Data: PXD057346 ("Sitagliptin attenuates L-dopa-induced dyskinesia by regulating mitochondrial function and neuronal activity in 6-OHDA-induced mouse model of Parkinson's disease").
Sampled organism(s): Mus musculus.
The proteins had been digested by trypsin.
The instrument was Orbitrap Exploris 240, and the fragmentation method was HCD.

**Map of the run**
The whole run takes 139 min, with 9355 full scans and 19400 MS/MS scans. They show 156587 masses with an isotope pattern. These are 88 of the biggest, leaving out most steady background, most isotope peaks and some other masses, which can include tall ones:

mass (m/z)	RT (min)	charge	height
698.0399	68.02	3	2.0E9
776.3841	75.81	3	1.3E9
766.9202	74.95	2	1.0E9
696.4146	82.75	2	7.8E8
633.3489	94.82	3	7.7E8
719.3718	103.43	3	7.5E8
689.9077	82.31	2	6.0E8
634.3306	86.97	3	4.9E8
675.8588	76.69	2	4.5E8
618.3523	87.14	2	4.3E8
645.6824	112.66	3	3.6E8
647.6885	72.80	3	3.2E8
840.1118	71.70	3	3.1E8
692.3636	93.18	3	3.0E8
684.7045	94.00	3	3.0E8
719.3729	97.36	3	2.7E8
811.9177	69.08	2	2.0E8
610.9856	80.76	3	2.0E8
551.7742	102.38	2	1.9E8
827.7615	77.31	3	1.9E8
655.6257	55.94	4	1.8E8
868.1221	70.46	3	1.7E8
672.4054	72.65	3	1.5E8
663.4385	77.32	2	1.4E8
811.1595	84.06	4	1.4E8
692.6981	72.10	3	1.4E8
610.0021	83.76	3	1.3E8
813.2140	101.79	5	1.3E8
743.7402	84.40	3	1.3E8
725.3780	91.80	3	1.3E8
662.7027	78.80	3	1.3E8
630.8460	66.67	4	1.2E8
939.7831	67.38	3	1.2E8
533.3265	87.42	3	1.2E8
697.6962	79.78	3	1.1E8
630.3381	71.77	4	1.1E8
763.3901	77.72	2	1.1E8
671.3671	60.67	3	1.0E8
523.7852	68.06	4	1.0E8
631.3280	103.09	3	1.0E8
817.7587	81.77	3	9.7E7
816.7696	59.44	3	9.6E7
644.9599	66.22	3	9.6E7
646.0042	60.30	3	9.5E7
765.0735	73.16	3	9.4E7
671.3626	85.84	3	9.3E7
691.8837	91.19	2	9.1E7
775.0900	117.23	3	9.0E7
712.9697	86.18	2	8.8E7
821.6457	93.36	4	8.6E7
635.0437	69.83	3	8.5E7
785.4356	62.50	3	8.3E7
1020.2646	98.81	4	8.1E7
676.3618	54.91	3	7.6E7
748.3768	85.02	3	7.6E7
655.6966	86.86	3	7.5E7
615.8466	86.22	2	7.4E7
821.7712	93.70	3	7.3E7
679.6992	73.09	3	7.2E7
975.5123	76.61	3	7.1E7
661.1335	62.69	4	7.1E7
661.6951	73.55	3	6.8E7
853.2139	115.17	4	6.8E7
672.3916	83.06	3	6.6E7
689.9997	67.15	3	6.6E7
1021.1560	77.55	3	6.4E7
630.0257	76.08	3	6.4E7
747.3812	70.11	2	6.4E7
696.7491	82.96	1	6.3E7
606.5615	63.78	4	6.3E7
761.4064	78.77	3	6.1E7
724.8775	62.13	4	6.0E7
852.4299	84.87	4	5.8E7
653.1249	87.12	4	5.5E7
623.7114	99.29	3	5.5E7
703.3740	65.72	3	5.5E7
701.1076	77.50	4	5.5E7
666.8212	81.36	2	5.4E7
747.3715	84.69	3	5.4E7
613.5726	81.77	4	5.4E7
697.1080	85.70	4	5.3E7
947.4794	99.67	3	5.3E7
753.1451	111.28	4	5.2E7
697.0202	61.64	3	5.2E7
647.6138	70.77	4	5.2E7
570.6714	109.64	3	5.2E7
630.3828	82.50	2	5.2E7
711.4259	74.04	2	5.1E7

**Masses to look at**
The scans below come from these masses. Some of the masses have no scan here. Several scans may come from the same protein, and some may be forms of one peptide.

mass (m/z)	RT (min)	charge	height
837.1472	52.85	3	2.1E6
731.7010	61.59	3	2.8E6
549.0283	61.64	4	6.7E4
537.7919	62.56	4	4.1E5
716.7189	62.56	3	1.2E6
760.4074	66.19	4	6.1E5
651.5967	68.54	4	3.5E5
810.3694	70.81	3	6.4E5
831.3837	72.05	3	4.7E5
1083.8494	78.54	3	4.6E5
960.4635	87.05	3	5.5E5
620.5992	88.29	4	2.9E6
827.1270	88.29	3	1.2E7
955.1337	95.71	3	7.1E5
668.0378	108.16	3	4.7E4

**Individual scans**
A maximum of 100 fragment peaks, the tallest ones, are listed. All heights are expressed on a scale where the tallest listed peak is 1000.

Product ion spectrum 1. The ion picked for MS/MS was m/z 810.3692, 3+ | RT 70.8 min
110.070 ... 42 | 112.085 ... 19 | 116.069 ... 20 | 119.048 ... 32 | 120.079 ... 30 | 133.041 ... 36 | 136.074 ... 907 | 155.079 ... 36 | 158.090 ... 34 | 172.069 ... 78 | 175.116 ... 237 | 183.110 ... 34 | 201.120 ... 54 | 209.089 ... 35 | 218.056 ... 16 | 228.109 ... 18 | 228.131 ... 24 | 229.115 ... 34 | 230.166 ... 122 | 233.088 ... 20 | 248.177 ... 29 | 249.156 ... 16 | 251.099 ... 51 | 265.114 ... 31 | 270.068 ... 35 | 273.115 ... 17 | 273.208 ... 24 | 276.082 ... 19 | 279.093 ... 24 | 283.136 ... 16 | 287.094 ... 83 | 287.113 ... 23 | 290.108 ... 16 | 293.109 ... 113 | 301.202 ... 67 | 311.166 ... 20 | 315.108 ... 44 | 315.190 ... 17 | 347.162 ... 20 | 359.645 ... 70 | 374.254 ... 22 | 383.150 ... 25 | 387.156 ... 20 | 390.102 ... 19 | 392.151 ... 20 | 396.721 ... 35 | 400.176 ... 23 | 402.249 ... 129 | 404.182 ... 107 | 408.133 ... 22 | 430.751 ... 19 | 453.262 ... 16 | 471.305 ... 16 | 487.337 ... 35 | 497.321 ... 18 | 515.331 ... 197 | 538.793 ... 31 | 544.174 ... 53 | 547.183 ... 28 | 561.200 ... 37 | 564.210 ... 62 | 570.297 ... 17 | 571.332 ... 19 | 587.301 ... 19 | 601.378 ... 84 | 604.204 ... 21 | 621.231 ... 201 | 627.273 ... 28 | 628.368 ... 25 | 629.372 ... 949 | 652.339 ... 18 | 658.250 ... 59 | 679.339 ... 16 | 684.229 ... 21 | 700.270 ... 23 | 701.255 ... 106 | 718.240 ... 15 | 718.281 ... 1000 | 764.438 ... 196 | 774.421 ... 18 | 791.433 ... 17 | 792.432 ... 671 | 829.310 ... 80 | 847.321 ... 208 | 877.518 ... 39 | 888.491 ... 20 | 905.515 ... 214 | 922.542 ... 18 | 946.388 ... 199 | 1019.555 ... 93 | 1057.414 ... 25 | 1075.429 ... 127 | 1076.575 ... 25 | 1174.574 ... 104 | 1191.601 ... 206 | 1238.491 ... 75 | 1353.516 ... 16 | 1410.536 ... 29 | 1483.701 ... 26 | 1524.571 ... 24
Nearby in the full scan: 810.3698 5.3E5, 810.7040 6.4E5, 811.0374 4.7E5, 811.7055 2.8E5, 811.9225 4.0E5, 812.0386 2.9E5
Fragment ions:
175.116: y1+ +R
347.162: y3+ +GD
404.182: y4+ +G
564.210: y5+ +C(+57.02)
621.231: y6+ +G
718.281: y7+ +P
359.645: y7++
847.321: y8+ +E
946.388: y9+ +V
1075.429: y10+ +E
1238.491: y11+ +Y
1353.516: y12+ +D
1410.536: y13+ +G
1524.571: y14+ +N
301.202: b1+ +(+229.16)-A
402.249: b2+ +T
515.331: b3+ +L
629.372: b4+ +N
792.432: b5+ +Y
905.515: b6+ +L
1019.555: b7+ +N
1076.575: b8+ +G
1191.601: b9+ +D
1483.701: b11+ +YE
158.090: y1-NH3+
273.115: y2-NH3+
387.156: y4-NH3+
547.183: y5-NH3+
604.204: y6-NH3+
700.270: y7-H2O+
701.255: y7-NH3+
829.310: y8-H2O+
1057.414: y10-H2O+
497.321: b3-H2O+
774.421: b5-H2O+
888.491: b6-NH3+
1174.574: b9-NH3+
273.208: a1+
374.254: a2+
487.337: a3+
601.378: a4+
764.438: a5+
877.518: a6+
155.079: PG internal
172.069: NG internal
201.120: EV-CO internal
218.056: GC(+57.02) internal
228.131: LN internal
229.115: EV internal
251.099: DY-CO internal
265.114: YE-CO internal
279.093: DY internal
287.094: NGD internal
293.109: YE internal
315.108: PGC(+57.02) internal
390.102: C(+57.02)GGD internal
400.176: LNGD internal
408.133: DYE internal
544.174: PGC(+57.02)GGD internal
112.085: imm. R-NH3
133.041: imm. C(cam)
136.074: imm. Y
230.166: cleaved tag
Hits:
1. (+229.16)-ATLNYLNGDYEVEPGC(+57.02)GGDR (confidence 0.99)

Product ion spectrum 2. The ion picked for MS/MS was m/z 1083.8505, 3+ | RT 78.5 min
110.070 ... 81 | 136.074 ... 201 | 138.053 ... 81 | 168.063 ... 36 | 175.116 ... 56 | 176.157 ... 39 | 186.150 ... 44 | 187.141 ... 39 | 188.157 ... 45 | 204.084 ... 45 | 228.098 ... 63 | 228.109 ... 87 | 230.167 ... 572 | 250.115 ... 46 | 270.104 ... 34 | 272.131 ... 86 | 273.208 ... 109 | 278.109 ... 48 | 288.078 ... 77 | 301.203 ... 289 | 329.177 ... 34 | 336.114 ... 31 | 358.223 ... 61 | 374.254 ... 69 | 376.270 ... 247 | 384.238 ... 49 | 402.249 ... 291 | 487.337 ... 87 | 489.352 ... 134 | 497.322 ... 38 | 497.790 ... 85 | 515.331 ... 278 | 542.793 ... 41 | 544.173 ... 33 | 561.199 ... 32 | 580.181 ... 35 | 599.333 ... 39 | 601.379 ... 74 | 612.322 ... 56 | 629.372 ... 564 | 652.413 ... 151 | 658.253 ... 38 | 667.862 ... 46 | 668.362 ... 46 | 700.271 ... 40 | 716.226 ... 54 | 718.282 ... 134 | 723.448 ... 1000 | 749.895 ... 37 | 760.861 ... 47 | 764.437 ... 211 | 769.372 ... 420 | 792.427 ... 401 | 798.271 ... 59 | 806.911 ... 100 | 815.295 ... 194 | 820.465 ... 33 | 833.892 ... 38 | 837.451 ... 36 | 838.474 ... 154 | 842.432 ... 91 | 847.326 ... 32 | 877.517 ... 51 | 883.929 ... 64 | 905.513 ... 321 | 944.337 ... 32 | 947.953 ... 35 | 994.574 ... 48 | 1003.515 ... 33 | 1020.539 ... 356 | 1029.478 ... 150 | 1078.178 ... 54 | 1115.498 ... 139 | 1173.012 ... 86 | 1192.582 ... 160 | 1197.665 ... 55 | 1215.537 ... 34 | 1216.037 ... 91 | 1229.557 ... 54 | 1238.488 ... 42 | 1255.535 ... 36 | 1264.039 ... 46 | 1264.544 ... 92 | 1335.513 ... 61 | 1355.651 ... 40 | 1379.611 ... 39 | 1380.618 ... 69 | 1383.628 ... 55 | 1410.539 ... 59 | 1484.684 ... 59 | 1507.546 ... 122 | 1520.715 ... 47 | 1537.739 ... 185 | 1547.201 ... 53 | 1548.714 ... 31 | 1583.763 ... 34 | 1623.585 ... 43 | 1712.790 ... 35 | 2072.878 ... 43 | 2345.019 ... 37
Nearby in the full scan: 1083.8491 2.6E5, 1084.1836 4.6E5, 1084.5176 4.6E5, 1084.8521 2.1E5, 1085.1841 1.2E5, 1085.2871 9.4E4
Against scan 1, this peptide measures about 820.44 Da heavier. Shared peaks include that scan's b1+, b2+, b3+, b4+, b5+ and b6+. Moved by the same mass: that scan's y14+ to 2345.019 (y19+ here).
Fragment ions:
376.270: y1+ +K(+229.16)
489.352: y2+ +L
652.413: y3+ +Y
723.448: y4+ +A
838.474: y5+ +N(+0.98)
994.574: y6+ +R
497.790: y6++
612.322: y9++ +GGD
1537.739: y12+ +PGC(+57.02)
769.372: y12++
833.892: y13++ +E
947.953: y15++ +EV
1029.478: y16++ +Y
1115.498: y18++ +GD
2345.019: y19+ +N(+0.98)
1173.012: y19++
1229.557: y20++ +L
301.203: b1+ +(+229.16)-A
402.249: b2+ +T
515.331: b3+ +L
629.372: b4+ +N
792.427: b5+ +Y
905.513: b6+ +L
1020.539: b7+ +N(+0.98)
1192.582: b9+ +GD
1355.651: b10+ +Y
1484.684: b11+ +E
1583.763: b12+ +V
1712.790: b13+ +E
1264.039: b21++
1520.715: y12-NH3+
760.861: y12-NH3++
384.238: b2-H2O+
497.322: b3-H2O+
1003.515: b7-NH3+
1255.535: b21-NH3++
273.208: a1+
374.254: a2+
487.337: a3+
601.379: a4+
764.437: a5+
877.517: a6+
1078.178: precursor-NH3+++
250.115: NY-CO internal
272.131: DR internal
278.109: NY internal
288.078: N(+0.98)GD internal
329.177: TLN internal
336.114: GDY internal
544.173: PGC(+57.02)GGD internal
136.074: imm. Y
230.167: cleaved tag
1264.544: b21++ isotope
Hits:
1. (+229.16)-ATLNYLN(+0.98)GDYEVEPGC(+57.02)GGDRN(+0.98)AYLK(+229.16) (confidence 0.99)

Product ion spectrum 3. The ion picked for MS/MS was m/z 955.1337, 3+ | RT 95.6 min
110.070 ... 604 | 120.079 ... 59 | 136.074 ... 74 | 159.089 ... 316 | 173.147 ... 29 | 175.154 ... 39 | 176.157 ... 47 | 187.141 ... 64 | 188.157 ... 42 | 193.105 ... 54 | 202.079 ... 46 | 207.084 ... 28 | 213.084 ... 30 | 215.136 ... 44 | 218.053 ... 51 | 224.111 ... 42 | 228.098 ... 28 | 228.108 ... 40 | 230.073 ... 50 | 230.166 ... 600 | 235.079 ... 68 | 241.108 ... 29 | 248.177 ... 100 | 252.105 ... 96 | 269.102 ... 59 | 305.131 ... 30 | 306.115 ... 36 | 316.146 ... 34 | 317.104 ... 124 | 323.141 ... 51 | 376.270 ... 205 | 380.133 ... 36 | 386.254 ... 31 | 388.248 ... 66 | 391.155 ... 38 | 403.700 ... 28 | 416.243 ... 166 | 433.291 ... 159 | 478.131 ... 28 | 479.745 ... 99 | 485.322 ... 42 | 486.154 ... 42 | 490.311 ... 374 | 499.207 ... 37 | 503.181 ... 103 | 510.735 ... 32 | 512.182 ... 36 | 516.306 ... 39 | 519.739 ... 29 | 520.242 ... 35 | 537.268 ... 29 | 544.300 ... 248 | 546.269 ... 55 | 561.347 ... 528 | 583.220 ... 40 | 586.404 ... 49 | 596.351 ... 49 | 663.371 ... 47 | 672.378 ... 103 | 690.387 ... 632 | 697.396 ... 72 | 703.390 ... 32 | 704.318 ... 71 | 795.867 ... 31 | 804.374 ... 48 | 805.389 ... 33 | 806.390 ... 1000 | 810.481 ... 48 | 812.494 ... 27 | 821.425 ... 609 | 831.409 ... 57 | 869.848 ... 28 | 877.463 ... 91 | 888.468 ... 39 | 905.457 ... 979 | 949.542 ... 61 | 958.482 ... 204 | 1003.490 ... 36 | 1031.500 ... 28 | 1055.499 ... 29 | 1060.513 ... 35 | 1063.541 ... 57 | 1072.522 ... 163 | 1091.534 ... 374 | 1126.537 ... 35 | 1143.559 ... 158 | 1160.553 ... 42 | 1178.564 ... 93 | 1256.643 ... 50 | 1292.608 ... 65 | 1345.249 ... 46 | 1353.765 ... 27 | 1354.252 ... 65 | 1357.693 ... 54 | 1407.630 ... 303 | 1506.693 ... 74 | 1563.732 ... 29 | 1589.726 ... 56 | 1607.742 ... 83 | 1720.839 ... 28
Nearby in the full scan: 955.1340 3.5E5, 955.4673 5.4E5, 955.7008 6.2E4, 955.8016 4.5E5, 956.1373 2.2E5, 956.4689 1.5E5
Fragment ions:
376.270: y1+ +K(+229.16)
433.291: y2+ +G
490.311: y3+ +G
561.347: y4+ +A
690.387: y5+ +E
821.425: y6+ +M
958.482: y7+ +H
479.745: y7++
1072.522: y8+ +N
1143.559: y9+ +A
1256.643: y10+ +L
1357.693: y11+ +T
1160.553: y19++
416.243: b1+ +(+229.16)-W
544.300: b2+ +Q
806.390: b4+ +FD
905.457: b5+ +V
1091.534: b6+ +W
1178.564: b7+ +S
1292.608: b8+ +N
1407.630: b9+ +D
1506.693: b10+ +V
1607.742: b11+ +T
1720.839: b12+ +L
672.378: y5-H2O+
1055.499: y8-NH3+
1126.537: y9-NH3+
1589.726: b11-H2O+
388.248: a1+
516.306: a2+
663.371: a3+
877.463: a5+
1063.541: a6+
187.141: TL-CO internal
202.079: SN internal
215.136: TL internal
224.111: NH-CO internal
230.073: ND internal
241.108: HM-CO internal
252.105: NH internal
269.102: HM internal
316.146: DVT internal
317.104: SND internal
323.141: ANH internal
391.155: QFD internal
503.181: WSND internal
512.182: NHME internal
110.070: imm. H
120.079: imm. F
159.089: imm. W
230.166: cleaved tag
Hits:
1. (+229.16)-WQFDVWSNDVTLANHMEAGGK(+229.16) (confidence 0.99)

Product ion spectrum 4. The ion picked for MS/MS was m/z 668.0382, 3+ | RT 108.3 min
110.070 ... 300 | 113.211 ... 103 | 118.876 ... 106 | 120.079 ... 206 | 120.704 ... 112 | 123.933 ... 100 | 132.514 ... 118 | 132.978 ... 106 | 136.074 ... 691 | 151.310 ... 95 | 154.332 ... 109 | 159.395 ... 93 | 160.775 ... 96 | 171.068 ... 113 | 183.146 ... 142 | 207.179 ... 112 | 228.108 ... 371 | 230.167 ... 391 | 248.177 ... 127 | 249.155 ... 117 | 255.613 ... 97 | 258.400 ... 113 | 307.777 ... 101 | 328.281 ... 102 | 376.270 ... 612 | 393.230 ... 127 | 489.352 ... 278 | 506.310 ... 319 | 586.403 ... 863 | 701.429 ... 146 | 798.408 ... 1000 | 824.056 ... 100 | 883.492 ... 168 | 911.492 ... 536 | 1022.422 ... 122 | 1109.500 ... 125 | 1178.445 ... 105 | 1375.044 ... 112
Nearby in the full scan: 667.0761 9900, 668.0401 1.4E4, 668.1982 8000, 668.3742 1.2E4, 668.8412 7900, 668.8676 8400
Fragment ions:
376.270: y1+ +K(+229.16)
489.352: y2+ +I
586.403: y3+ +P
701.429: y4+ +D
393.230: b1+ +(+229.16)-Y
506.310: b2+ +L
798.408: b4+ +YE
911.492: b5+ +L
136.074: imm. Y
230.167: cleaved tag
Hits:
1. (+229.16)-YLYELLYNDPIK(+229.16) (confidence 0.99)

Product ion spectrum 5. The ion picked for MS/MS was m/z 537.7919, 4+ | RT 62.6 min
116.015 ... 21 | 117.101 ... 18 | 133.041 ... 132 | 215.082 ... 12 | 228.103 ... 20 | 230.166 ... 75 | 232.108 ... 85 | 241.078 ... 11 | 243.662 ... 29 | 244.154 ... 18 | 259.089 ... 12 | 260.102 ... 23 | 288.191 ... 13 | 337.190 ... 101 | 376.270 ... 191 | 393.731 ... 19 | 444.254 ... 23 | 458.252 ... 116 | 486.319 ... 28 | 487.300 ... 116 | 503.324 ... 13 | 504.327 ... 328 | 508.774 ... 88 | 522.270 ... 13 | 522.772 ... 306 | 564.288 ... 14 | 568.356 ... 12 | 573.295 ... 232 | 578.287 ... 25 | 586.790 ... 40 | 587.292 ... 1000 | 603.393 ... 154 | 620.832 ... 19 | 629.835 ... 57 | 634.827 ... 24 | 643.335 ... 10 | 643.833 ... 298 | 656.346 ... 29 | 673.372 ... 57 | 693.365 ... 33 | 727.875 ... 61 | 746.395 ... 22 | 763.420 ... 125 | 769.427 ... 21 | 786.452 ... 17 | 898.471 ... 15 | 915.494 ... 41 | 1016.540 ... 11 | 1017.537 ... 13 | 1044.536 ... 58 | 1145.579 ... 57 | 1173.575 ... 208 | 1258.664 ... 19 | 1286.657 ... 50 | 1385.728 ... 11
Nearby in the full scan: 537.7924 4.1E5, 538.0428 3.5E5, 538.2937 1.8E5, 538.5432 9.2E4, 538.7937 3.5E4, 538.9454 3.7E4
Fragment ions:
376.270: y1+ +K(+229.16)
504.327: y2+ +Q
603.393: y3+ +V
763.420: y4+ +C(+57.02)
673.372: b4+
337.190: b4++
786.452: b5+ +L
393.731: b5++
915.494: b6+ +E
458.252: b6++
1044.536: b7+ +E
522.772: b7++
1173.575: b8+ +E
587.292: b8++
1286.657: b9+ +L
643.833: b9++
1385.728: b10+ +V
693.365: b10++
486.319: y2-H2O+
487.300: y2-NH3+
244.154: y2-NH3++
746.395: y4-NH3+
656.346: b4-NH3+
769.427: b5-NH3+
898.471: b6-NH3+
578.287: b8-H2O++
634.827: b9-H2O++
1016.540: a7+
1145.579: a8+
1258.664: a9+
232.108: VC(+57.02)-CO internal
241.078: EE-H2O internal
259.089: EE internal
260.102: VC(+57.02) internal
133.041: imm. C(cam)
230.166: cleaved tag
1017.537: a7+ isotope
Hits:
1. (+229.16)-RTADLEEELVC(+57.02)VQK(+229.16) (confidence 0.99)

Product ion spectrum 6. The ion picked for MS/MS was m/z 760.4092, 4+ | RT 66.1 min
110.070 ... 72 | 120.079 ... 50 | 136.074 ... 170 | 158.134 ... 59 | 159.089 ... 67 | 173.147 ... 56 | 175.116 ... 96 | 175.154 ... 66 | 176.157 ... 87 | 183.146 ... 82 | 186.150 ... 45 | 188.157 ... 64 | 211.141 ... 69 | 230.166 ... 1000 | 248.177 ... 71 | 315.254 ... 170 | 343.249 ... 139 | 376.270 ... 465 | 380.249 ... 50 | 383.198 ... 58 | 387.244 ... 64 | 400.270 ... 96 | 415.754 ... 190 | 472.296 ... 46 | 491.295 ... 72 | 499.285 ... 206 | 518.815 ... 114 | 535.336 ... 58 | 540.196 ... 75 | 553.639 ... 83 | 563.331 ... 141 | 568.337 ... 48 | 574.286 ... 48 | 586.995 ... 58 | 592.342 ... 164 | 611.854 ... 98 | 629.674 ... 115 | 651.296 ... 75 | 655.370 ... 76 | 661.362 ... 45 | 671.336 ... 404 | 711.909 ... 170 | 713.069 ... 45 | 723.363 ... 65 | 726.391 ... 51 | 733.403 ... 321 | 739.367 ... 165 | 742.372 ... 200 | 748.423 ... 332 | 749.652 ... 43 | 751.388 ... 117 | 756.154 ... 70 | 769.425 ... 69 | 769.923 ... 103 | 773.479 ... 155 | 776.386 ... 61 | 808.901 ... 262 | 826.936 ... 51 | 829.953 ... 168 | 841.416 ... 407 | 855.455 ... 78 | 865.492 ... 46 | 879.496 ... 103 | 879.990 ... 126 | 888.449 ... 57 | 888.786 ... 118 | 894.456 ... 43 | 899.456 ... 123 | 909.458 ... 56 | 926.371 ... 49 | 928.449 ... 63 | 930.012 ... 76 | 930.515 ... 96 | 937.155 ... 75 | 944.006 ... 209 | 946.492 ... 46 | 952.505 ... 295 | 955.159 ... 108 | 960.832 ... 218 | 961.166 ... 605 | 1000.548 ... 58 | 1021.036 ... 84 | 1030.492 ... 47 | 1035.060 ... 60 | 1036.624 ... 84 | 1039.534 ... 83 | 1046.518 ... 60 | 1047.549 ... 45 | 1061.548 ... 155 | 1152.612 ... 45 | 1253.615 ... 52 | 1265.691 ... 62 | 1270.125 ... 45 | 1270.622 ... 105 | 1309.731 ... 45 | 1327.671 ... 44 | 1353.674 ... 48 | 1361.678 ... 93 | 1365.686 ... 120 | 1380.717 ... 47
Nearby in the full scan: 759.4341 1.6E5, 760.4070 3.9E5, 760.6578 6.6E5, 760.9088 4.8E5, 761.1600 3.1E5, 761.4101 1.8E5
Fragment ions:
376.270: y1+ +K(+229.16)
491.295: y2+ +D
592.342: y3+ +T
1036.624: y5+ +SK(+229.16)
518.815: y5++
611.854: y6++ +W
1309.731: y7+ +S
655.370: y7++
711.909: y8++ +L
769.425: y9++ +D
826.936: y10++ +D
733.403: y13+++ +STK(+229.16)
899.456: y17+++
343.249: b1+ +(+229.16)-I
400.270: b2+ +G
563.331: b3+ +Y
726.391: b4+ +Y
841.416: b5+ +D
928.449: b6+ +S
751.388: b9++ +TK(+229.16)D
808.901: b10++ +D
888.449: b17+++
315.254: a1+
535.336: a3+
756.154: precursor-NH3++++
661.362: DSTK(+229.16) internal
136.074: imm. Y
159.089: imm. W
230.166: cleaved tag
769.923: y9++ isotope
888.786: b17+++ isotope
Hits:
1. (+229.16)-IGYYDSTK(+229.16)DDLSWSK(+229.16)TDK(+229.16) (confidence 0.99)

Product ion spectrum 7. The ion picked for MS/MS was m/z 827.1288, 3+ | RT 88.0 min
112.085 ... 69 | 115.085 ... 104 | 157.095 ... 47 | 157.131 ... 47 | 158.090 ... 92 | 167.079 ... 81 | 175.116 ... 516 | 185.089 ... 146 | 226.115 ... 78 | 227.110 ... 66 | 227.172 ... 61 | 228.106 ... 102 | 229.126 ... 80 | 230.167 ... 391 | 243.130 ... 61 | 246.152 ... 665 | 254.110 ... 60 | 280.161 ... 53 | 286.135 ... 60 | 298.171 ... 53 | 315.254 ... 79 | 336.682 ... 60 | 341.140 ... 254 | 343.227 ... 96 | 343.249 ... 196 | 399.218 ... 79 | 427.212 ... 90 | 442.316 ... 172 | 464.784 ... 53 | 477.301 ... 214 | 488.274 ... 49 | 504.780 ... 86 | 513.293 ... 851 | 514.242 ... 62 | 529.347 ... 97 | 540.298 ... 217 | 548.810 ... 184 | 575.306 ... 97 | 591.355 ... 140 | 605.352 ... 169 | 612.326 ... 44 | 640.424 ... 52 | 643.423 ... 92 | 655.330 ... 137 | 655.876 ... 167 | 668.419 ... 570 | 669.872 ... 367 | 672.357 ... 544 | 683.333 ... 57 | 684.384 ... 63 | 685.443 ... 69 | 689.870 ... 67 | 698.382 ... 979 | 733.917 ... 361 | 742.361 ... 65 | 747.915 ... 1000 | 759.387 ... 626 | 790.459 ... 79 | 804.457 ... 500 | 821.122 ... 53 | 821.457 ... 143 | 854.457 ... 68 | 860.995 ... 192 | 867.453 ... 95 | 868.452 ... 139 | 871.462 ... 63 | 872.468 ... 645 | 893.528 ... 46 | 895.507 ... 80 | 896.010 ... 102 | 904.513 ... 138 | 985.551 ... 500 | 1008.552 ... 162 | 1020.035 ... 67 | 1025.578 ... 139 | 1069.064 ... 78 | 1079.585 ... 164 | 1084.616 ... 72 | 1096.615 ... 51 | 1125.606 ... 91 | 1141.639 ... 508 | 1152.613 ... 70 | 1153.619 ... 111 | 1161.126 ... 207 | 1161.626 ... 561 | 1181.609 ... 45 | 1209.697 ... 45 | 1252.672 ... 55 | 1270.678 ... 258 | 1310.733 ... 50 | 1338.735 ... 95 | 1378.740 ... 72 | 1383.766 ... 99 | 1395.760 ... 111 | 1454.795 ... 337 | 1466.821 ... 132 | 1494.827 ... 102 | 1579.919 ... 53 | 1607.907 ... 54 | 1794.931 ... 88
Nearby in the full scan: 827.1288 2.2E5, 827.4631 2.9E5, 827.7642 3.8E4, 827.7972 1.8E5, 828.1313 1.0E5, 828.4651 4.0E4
Fragment ions:
175.116: y1+ +R
246.152: y2+ +A
488.274: y4+ +LE
575.306: y5+ +S
672.357: y6+ +P
336.682: y6++
759.387: y7+ +S
872.468: y8+ +L
985.551: y9+ +I
1084.616: y10+ +V
1141.639: y11+ +G
1270.678: y12+ +E
1383.766: y13+ +L
1454.795: y14+ +A
1794.931: y17+ +PQD
1069.064: y20++ +VSR
343.249: b1+ +(+229.16)-L
442.316: b2+ +V
529.347: b3+ +S
685.443: b4+ +R
343.227: b4++
1025.578: b7+ +PQD
513.293: b7++
1096.615: b8+ +A
548.810: b8++
1209.697: b9+ +L
605.352: b9++
1338.735: b10+ +E
669.872: b10++
1395.760: b11+ +G
698.382: b11++
1494.827: b12+ +V
747.915: b12++
1607.907: b13+ +I
804.457: b13++
860.995: b14++ +L
904.513: b15++ +S
158.090: y1-NH3+
229.126: y2-NH3+
655.330: y6-NH3+
742.361: y7-NH3+
854.457: y8-H2O+
1252.672: y12-H2O+
668.419: b4-NH3+
893.528: b6-NH3+
1008.552: b7-NH3+
504.780: b7-NH3++
1079.585: b8-NH3+
540.298: b8-NH3++
1378.740: b11-NH3+
689.870: b11-NH3++
895.507: b15-H2O++
315.254: a1+
1466.821: a12+
1579.919: a13+
821.122: precursor-H2O+++
821.457: precursor-NH3+++
157.095: GV internal
167.079: SP-H2O internal
185.089: SP internal
226.115: PQ internal
227.172: IL internal
243.130: LE internal
280.161: LSP-H2O internal
286.135: EGV internal
298.171: LSP internal
341.140: PQD internal
399.218: LEGV internal
427.212: PSLE internal
112.085: imm. R-NH3
230.167: cleaved tag
896.010: b15-H2O++ isotope
Hits:
1. (+229.16)-LVSRPQDALEGVILSPSLEAR (confidence 0.99)

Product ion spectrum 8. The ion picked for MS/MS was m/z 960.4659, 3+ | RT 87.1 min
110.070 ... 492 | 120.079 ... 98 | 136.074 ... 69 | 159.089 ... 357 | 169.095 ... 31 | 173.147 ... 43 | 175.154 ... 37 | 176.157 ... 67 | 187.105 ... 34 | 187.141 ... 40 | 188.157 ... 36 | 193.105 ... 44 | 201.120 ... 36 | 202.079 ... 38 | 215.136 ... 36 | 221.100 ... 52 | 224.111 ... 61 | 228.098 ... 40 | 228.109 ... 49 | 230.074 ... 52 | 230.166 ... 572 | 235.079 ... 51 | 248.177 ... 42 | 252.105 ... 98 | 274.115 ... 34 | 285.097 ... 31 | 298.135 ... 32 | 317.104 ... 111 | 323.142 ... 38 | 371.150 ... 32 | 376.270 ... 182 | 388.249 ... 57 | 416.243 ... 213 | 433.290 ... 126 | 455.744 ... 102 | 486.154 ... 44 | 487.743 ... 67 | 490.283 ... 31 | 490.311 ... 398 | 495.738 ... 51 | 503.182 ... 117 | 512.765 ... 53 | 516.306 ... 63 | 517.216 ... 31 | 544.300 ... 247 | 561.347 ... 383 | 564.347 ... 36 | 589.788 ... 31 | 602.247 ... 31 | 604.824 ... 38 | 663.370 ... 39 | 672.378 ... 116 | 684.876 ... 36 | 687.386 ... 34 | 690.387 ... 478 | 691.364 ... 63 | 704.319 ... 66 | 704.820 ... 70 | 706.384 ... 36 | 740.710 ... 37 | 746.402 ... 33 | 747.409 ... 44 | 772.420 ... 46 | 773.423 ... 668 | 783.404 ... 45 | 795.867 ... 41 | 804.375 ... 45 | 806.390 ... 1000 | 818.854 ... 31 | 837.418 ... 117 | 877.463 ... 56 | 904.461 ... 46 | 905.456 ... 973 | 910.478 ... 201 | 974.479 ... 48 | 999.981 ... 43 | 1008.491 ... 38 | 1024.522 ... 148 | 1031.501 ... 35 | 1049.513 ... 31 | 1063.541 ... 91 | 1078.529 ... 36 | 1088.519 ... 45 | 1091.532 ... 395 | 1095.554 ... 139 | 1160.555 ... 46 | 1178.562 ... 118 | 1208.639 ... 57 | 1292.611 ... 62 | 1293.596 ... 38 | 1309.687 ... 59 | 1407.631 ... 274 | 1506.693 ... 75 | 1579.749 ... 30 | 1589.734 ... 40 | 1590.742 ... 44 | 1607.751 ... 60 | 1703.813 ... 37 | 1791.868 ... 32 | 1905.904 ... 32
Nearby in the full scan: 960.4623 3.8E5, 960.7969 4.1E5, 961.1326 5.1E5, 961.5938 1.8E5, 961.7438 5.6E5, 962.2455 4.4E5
Compared with scan 3, this peptide measures about 16.00 Da heavier. Shared peaks include that scan's b9+, b10+, b11+, y1+, y2+, y3+, y4+ and y5+. Shifted by that mass, divided by the ion's charge: scan 3's y6+ to 837.418, y7+ to 974.479, y7++ to 487.743, y8+ to 1088.519.
Fragment ions:
376.270: y1+ +K(+229.16)
433.290: y2+ +G
490.311: y3+ +G
561.347: y4+ +A
690.387: y5+ +E
837.418: y6+ +M(+15.99)
974.479: y7+ +H
487.743: y7++
1088.519: y8+ +N
416.243: b1+ +(+229.16)-W
544.300: b2+ +Q
691.364: b3+ +F
806.390: b4+ +D
905.456: b5+ +V
1091.532: b6+ +W
1178.562: b7+ +S
1292.611: b8+ +N
1407.631: b9+ +D
1506.693: b10+ +V
1607.751: b11+ +T
1791.868: b13+ +LA
1905.904: b14+ +N
672.378: y5-H2O+
773.423: y6-CH4SO+
910.478: y7-CH4SO+
455.744: y7-CH4SO++
1024.522: y8-CH4SO+
1095.554: y9-CH4SO+
1208.639: y10-CH4SO+
1309.687: y11-CH4SO+
1160.555: b7-H2O+
1589.734: b11-H2O+
1703.813: b12-NH3+
388.249: a1+
516.306: a2+
663.370: a3+
877.463: a5+
1063.541: a6+
1579.749: a11+
187.141: TL-CO internal
201.120: VT internal
202.079: SN internal
215.136: TL internal
224.111: NH-CO internal
230.074: ND internal
252.105: NH internal
274.115: WS internal
285.097: HM(+15.99) internal
317.104: SND internal
323.142: ANH internal
503.182: WSND internal
110.070: imm. H
120.079: imm. F
159.089: imm. W
230.166: cleaved tag
1590.742: b11-H2O+ isotope
Hits:
1. (+229.16)-WQFDVWSNDVTLANHM(+15.99)EAGGK(+229.16) (confidence 0.99)

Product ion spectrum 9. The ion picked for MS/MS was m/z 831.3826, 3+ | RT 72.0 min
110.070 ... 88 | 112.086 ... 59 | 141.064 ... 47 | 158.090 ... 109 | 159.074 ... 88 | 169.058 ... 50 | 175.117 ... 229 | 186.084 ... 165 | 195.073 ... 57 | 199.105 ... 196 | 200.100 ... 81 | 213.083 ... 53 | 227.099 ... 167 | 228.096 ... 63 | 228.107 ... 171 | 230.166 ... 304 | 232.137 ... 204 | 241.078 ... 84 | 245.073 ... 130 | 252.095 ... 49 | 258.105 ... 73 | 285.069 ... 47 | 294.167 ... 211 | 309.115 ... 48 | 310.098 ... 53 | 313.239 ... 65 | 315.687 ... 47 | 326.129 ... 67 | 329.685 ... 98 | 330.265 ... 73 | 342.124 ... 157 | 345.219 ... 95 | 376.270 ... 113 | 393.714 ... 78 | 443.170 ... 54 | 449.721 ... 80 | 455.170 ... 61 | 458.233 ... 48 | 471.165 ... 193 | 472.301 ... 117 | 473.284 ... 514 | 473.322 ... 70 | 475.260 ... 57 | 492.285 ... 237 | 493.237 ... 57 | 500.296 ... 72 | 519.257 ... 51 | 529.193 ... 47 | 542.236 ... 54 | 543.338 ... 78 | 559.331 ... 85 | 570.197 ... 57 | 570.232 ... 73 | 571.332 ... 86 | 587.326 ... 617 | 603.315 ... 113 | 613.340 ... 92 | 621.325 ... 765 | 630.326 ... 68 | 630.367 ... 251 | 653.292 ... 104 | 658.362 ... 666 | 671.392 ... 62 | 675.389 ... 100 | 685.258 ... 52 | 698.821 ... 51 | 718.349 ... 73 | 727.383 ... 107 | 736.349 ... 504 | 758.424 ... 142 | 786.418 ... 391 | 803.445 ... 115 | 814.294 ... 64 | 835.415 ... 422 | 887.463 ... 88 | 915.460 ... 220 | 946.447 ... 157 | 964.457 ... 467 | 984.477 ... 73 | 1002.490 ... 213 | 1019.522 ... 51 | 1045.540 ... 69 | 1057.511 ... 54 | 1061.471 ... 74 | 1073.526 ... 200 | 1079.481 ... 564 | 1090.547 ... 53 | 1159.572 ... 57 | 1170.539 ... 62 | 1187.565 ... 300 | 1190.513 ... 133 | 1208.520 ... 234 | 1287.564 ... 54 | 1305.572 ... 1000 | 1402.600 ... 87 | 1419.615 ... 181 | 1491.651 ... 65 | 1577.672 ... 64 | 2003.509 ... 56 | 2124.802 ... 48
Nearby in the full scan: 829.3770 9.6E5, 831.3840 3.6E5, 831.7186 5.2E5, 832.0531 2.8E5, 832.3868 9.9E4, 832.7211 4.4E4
Fragment ions:
175.117: y1+ +R
232.137: y2+ +G
345.219: y3+ +L
492.285: y4+ +F
621.325: y5+ +E
736.349: y6+ +D
835.415: y7+ +V
964.457: y8+ +E
1079.481: y9+ +D
1208.520: y10+ +E
1305.572: y11+ +P
653.292: y11++
1419.615: y12+ +N
1577.672: y14+ +SA
473.284: b2+ +DK(+229.16)
587.326: b3+ +N
294.167: b3++
658.362: b4+ +A
329.685: b4++
786.418: b5+ +Q
393.714: b5++
915.460: b6+ +E
458.233: b6++
1002.490: b7+ +S
1073.526: b8+ +A
1187.565: b9+ +N
158.090: y1-NH3+
475.260: y4-NH3+
603.315: y5-H2O+
946.447: y8-H2O+
1061.471: y9-H2O+
1190.513: y10-H2O+
1287.564: y11-H2O+
1402.600: y12-NH3+
449.721: b6-NH3++
984.477: b7-H2O+
493.237: b7-NH3++
1170.539: b9-NH3+
698.821: b11-NH3++
559.331: a3+
630.367: a4+
758.424: a5+
887.463: a6+
1159.572: a9+
141.064: SA-H2O internal
159.074: SA internal
186.084: NA internal
199.105: PE-CO internal
200.100: AQ internal
227.099: PE internal
245.073: ED internal
258.105: QE internal
342.124: PED internal
471.165: PEDE internal
472.301: K(+229.16)N internal
543.338: K(+229.16)NA internal
570.232: PEDEV internal
671.392: K(+229.16)NAQ internal
685.258: PEDEVD internal
112.086: imm. R-NH3
230.166: cleaved tag
Hits:
1. DK(+229.16)NAQESANPEDEVDEFLGR (confidence 0.85)
2. K(+229.16)DNAQESANPEDEVDEFLGR (confidence 0.10)
These differ by one swap of neighbours.

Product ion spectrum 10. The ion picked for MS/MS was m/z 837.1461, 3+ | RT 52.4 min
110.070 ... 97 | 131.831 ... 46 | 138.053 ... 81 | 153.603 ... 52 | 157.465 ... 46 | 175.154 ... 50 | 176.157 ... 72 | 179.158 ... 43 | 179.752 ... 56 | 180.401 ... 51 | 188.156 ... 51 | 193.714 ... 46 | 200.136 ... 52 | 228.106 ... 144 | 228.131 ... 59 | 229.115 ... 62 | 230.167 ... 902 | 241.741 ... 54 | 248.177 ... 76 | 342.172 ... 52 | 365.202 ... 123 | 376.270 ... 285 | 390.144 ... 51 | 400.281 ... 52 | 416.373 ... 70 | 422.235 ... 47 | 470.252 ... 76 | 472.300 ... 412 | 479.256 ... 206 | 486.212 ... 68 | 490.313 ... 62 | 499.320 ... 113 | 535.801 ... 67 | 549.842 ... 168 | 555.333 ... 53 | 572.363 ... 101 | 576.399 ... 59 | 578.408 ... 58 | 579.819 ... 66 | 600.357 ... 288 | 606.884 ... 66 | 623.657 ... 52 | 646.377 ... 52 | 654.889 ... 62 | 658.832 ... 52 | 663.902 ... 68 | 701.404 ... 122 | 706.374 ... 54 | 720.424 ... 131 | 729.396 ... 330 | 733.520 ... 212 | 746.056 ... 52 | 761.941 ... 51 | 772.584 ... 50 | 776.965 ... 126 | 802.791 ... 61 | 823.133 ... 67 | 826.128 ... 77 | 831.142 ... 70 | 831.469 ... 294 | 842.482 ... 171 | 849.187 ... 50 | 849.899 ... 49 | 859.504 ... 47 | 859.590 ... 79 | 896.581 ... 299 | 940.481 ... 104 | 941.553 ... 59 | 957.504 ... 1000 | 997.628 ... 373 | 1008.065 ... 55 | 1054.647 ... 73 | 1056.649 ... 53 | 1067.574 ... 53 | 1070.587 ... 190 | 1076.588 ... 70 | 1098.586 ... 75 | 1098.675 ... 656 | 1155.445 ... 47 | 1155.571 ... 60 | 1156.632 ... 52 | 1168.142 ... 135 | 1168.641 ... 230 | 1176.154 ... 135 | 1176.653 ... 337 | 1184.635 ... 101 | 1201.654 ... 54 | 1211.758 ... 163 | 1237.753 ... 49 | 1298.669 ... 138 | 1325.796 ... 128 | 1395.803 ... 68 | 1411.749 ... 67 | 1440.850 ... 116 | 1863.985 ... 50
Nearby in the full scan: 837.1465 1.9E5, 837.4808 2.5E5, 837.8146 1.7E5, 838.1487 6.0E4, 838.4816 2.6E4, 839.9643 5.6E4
Fragment ions: nothing assigned
Hits: no confident match

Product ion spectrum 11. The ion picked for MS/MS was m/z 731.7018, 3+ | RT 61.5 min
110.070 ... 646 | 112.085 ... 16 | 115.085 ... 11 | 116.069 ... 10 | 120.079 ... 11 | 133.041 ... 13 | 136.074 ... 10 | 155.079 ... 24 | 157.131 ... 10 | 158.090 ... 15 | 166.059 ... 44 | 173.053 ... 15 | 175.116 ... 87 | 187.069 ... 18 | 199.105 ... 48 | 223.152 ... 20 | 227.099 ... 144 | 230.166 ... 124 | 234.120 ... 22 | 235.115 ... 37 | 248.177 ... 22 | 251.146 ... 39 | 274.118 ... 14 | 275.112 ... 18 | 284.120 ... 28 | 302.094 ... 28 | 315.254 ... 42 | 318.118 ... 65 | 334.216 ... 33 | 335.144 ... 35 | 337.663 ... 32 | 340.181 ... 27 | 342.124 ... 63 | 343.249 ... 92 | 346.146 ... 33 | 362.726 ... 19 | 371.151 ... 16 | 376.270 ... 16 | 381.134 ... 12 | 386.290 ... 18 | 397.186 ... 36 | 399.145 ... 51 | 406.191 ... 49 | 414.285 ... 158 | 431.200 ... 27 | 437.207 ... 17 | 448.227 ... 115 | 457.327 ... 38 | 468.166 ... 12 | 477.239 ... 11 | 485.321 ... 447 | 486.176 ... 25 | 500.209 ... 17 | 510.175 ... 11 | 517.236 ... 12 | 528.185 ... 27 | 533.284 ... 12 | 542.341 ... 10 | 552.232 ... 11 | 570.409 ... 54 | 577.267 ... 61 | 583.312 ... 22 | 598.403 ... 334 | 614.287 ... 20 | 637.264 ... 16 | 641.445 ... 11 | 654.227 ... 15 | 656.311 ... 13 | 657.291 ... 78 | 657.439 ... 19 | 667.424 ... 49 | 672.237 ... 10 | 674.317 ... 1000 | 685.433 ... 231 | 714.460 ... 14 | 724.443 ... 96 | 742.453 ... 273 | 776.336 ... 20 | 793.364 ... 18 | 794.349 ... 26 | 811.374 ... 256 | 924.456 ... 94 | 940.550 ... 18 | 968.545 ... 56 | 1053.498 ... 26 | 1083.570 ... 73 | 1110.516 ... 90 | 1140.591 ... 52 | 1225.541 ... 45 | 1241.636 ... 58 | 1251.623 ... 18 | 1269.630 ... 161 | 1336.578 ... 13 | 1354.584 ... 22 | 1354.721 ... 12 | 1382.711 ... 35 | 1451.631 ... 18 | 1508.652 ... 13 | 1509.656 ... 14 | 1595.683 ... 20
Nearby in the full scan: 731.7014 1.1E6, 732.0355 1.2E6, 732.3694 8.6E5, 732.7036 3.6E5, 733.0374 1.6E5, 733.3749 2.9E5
Fragment ions:
175.116: y1+ +R
335.144: y2+ +C(+57.02)
448.227: y3+ +I
577.267: y4+ +E
674.317: y5+ +P
337.663: y5++
811.374: y6+ +H
406.191: y6++
924.456: y7+ +I
1053.498: y8+ +E
1110.516: y9+ +G
1225.541: y10+ +D
1354.584: y11+ +E
1451.631: y12+ +P
1508.652: y13+ +G
1595.683: y14+ +S
343.249: b1+ +(+229.16)-L
414.285: b2+ +A
485.321: b3+ +A
598.403: b4+ +I
685.433: b5+ +S
742.453: b6+ +G
968.545: b8+ +PE
1083.570: b9+ +D
1140.591: b10+ +G
1269.630: b11+ +E
1382.711: b12+ +I
158.090: y1-NH3+
318.118: y2-NH3+
431.200: y3-NH3+
656.311: y5-H2O+
657.291: y5-NH3+
793.364: y6-H2O+
794.349: y6-NH3+
397.186: y6-H2O++
1336.578: y11-H2O+
667.424: b5-H2O+
724.443: b6-H2O+
1251.623: b11-H2O+
315.254: a1+
386.290: a2+
457.327: a3+
570.409: a4+
657.439: a5+
714.460: a6+
940.550: a8+
1241.636: a11+
1354.721: a12+
155.079: GP internal
173.053: DG internal
187.069: GE internal
199.105: PE-CO internal
223.152: IH-CO internal
227.099: PE internal
235.115: HP internal
251.146: IH internal
274.118: IC(+57.02) internal
284.120: GPE internal
302.094: EDG internal
340.181: PEI internal
342.124: PED internal
371.151: SGPE internal
399.145: GPED internal
437.207: GEIH internal
477.239: EIHP internal
500.209: PEIC(+57.02) internal
528.185: PEDGE internal
110.070: imm. H
112.085: imm. R-NH3
133.041: imm. C(cam)
230.166: cleaved tag
1509.656: y13+ isotope
Hits:
1. (+229.16)-LAAISGPEDGEIHPEIC(+57.02)R (confidence 0.99)

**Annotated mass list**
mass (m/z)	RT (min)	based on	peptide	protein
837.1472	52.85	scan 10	unknown	-
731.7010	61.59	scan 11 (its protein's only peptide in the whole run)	(+229.16)-LAAISGPEDGEIHPEIC(+57.02)R	Rgs7bp (rests on one peptide)
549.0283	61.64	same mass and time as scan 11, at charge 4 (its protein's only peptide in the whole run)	(+229.16)-LAAISGPEDGEIHPEIC(+57.02)R	Rgs7bp (rests on one peptide)
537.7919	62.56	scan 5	(+229.16)-RTADLEEELVC(+57.02)VQK(+229.16)	Golgb1
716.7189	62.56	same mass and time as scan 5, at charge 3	(+229.16)-RTADLEEELVC(+57.02)VQK(+229.16)	Golgb1
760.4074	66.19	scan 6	(+229.16)-IGYYDSTK(+229.16)DDLSWSK(+229.16)TDK(+229.16)	Gabbr1
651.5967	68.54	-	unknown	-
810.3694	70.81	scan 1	(+229.16)-ATLNYLNGDYEVEPGC(+57.02)GGDR	Adcy5
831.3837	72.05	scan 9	DK(+229.16)NAQESANPEDEVDEFLGR	Adcy5
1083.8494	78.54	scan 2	(+229.16)-ATLNYLN(+0.98)GDYEVEPGC(+57.02)GGDRN(+0.98)AYLK(+229.16)	Adcy5
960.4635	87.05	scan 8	(+229.16)-WQFDVWSNDVTLANHM(+15.99)EAGGK(+229.16)	Adcy5
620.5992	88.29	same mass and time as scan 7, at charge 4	(+229.16)-LVSRPQDALEGVILSPSLEAR	Atad3a
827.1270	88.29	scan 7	(+229.16)-LVSRPQDALEGVILSPSLEAR	Atad3a
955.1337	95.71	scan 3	(+229.16)-WQFDVWSNDVTLANHMEAGGK(+229.16)	Adcy5
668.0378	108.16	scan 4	(+229.16)-YLYELLYNDPIK(+229.16)	Gabbr1

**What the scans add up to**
- Scans 1, 2, 3, 8 and 9: 4 peptides of Adenylate cyclase type 5 (Adcy5, P84309). These scans cover residues 581-601, 610-634 and 704-723 of its 1262 residues.
- Scans 4 and 6: 2 peptides of Gamma-aminobutyric acid type B receptor subunit 1 (Gabbr1, Q9WV18). These scans cover residues 227-238 and 549-566 of its 960 residues.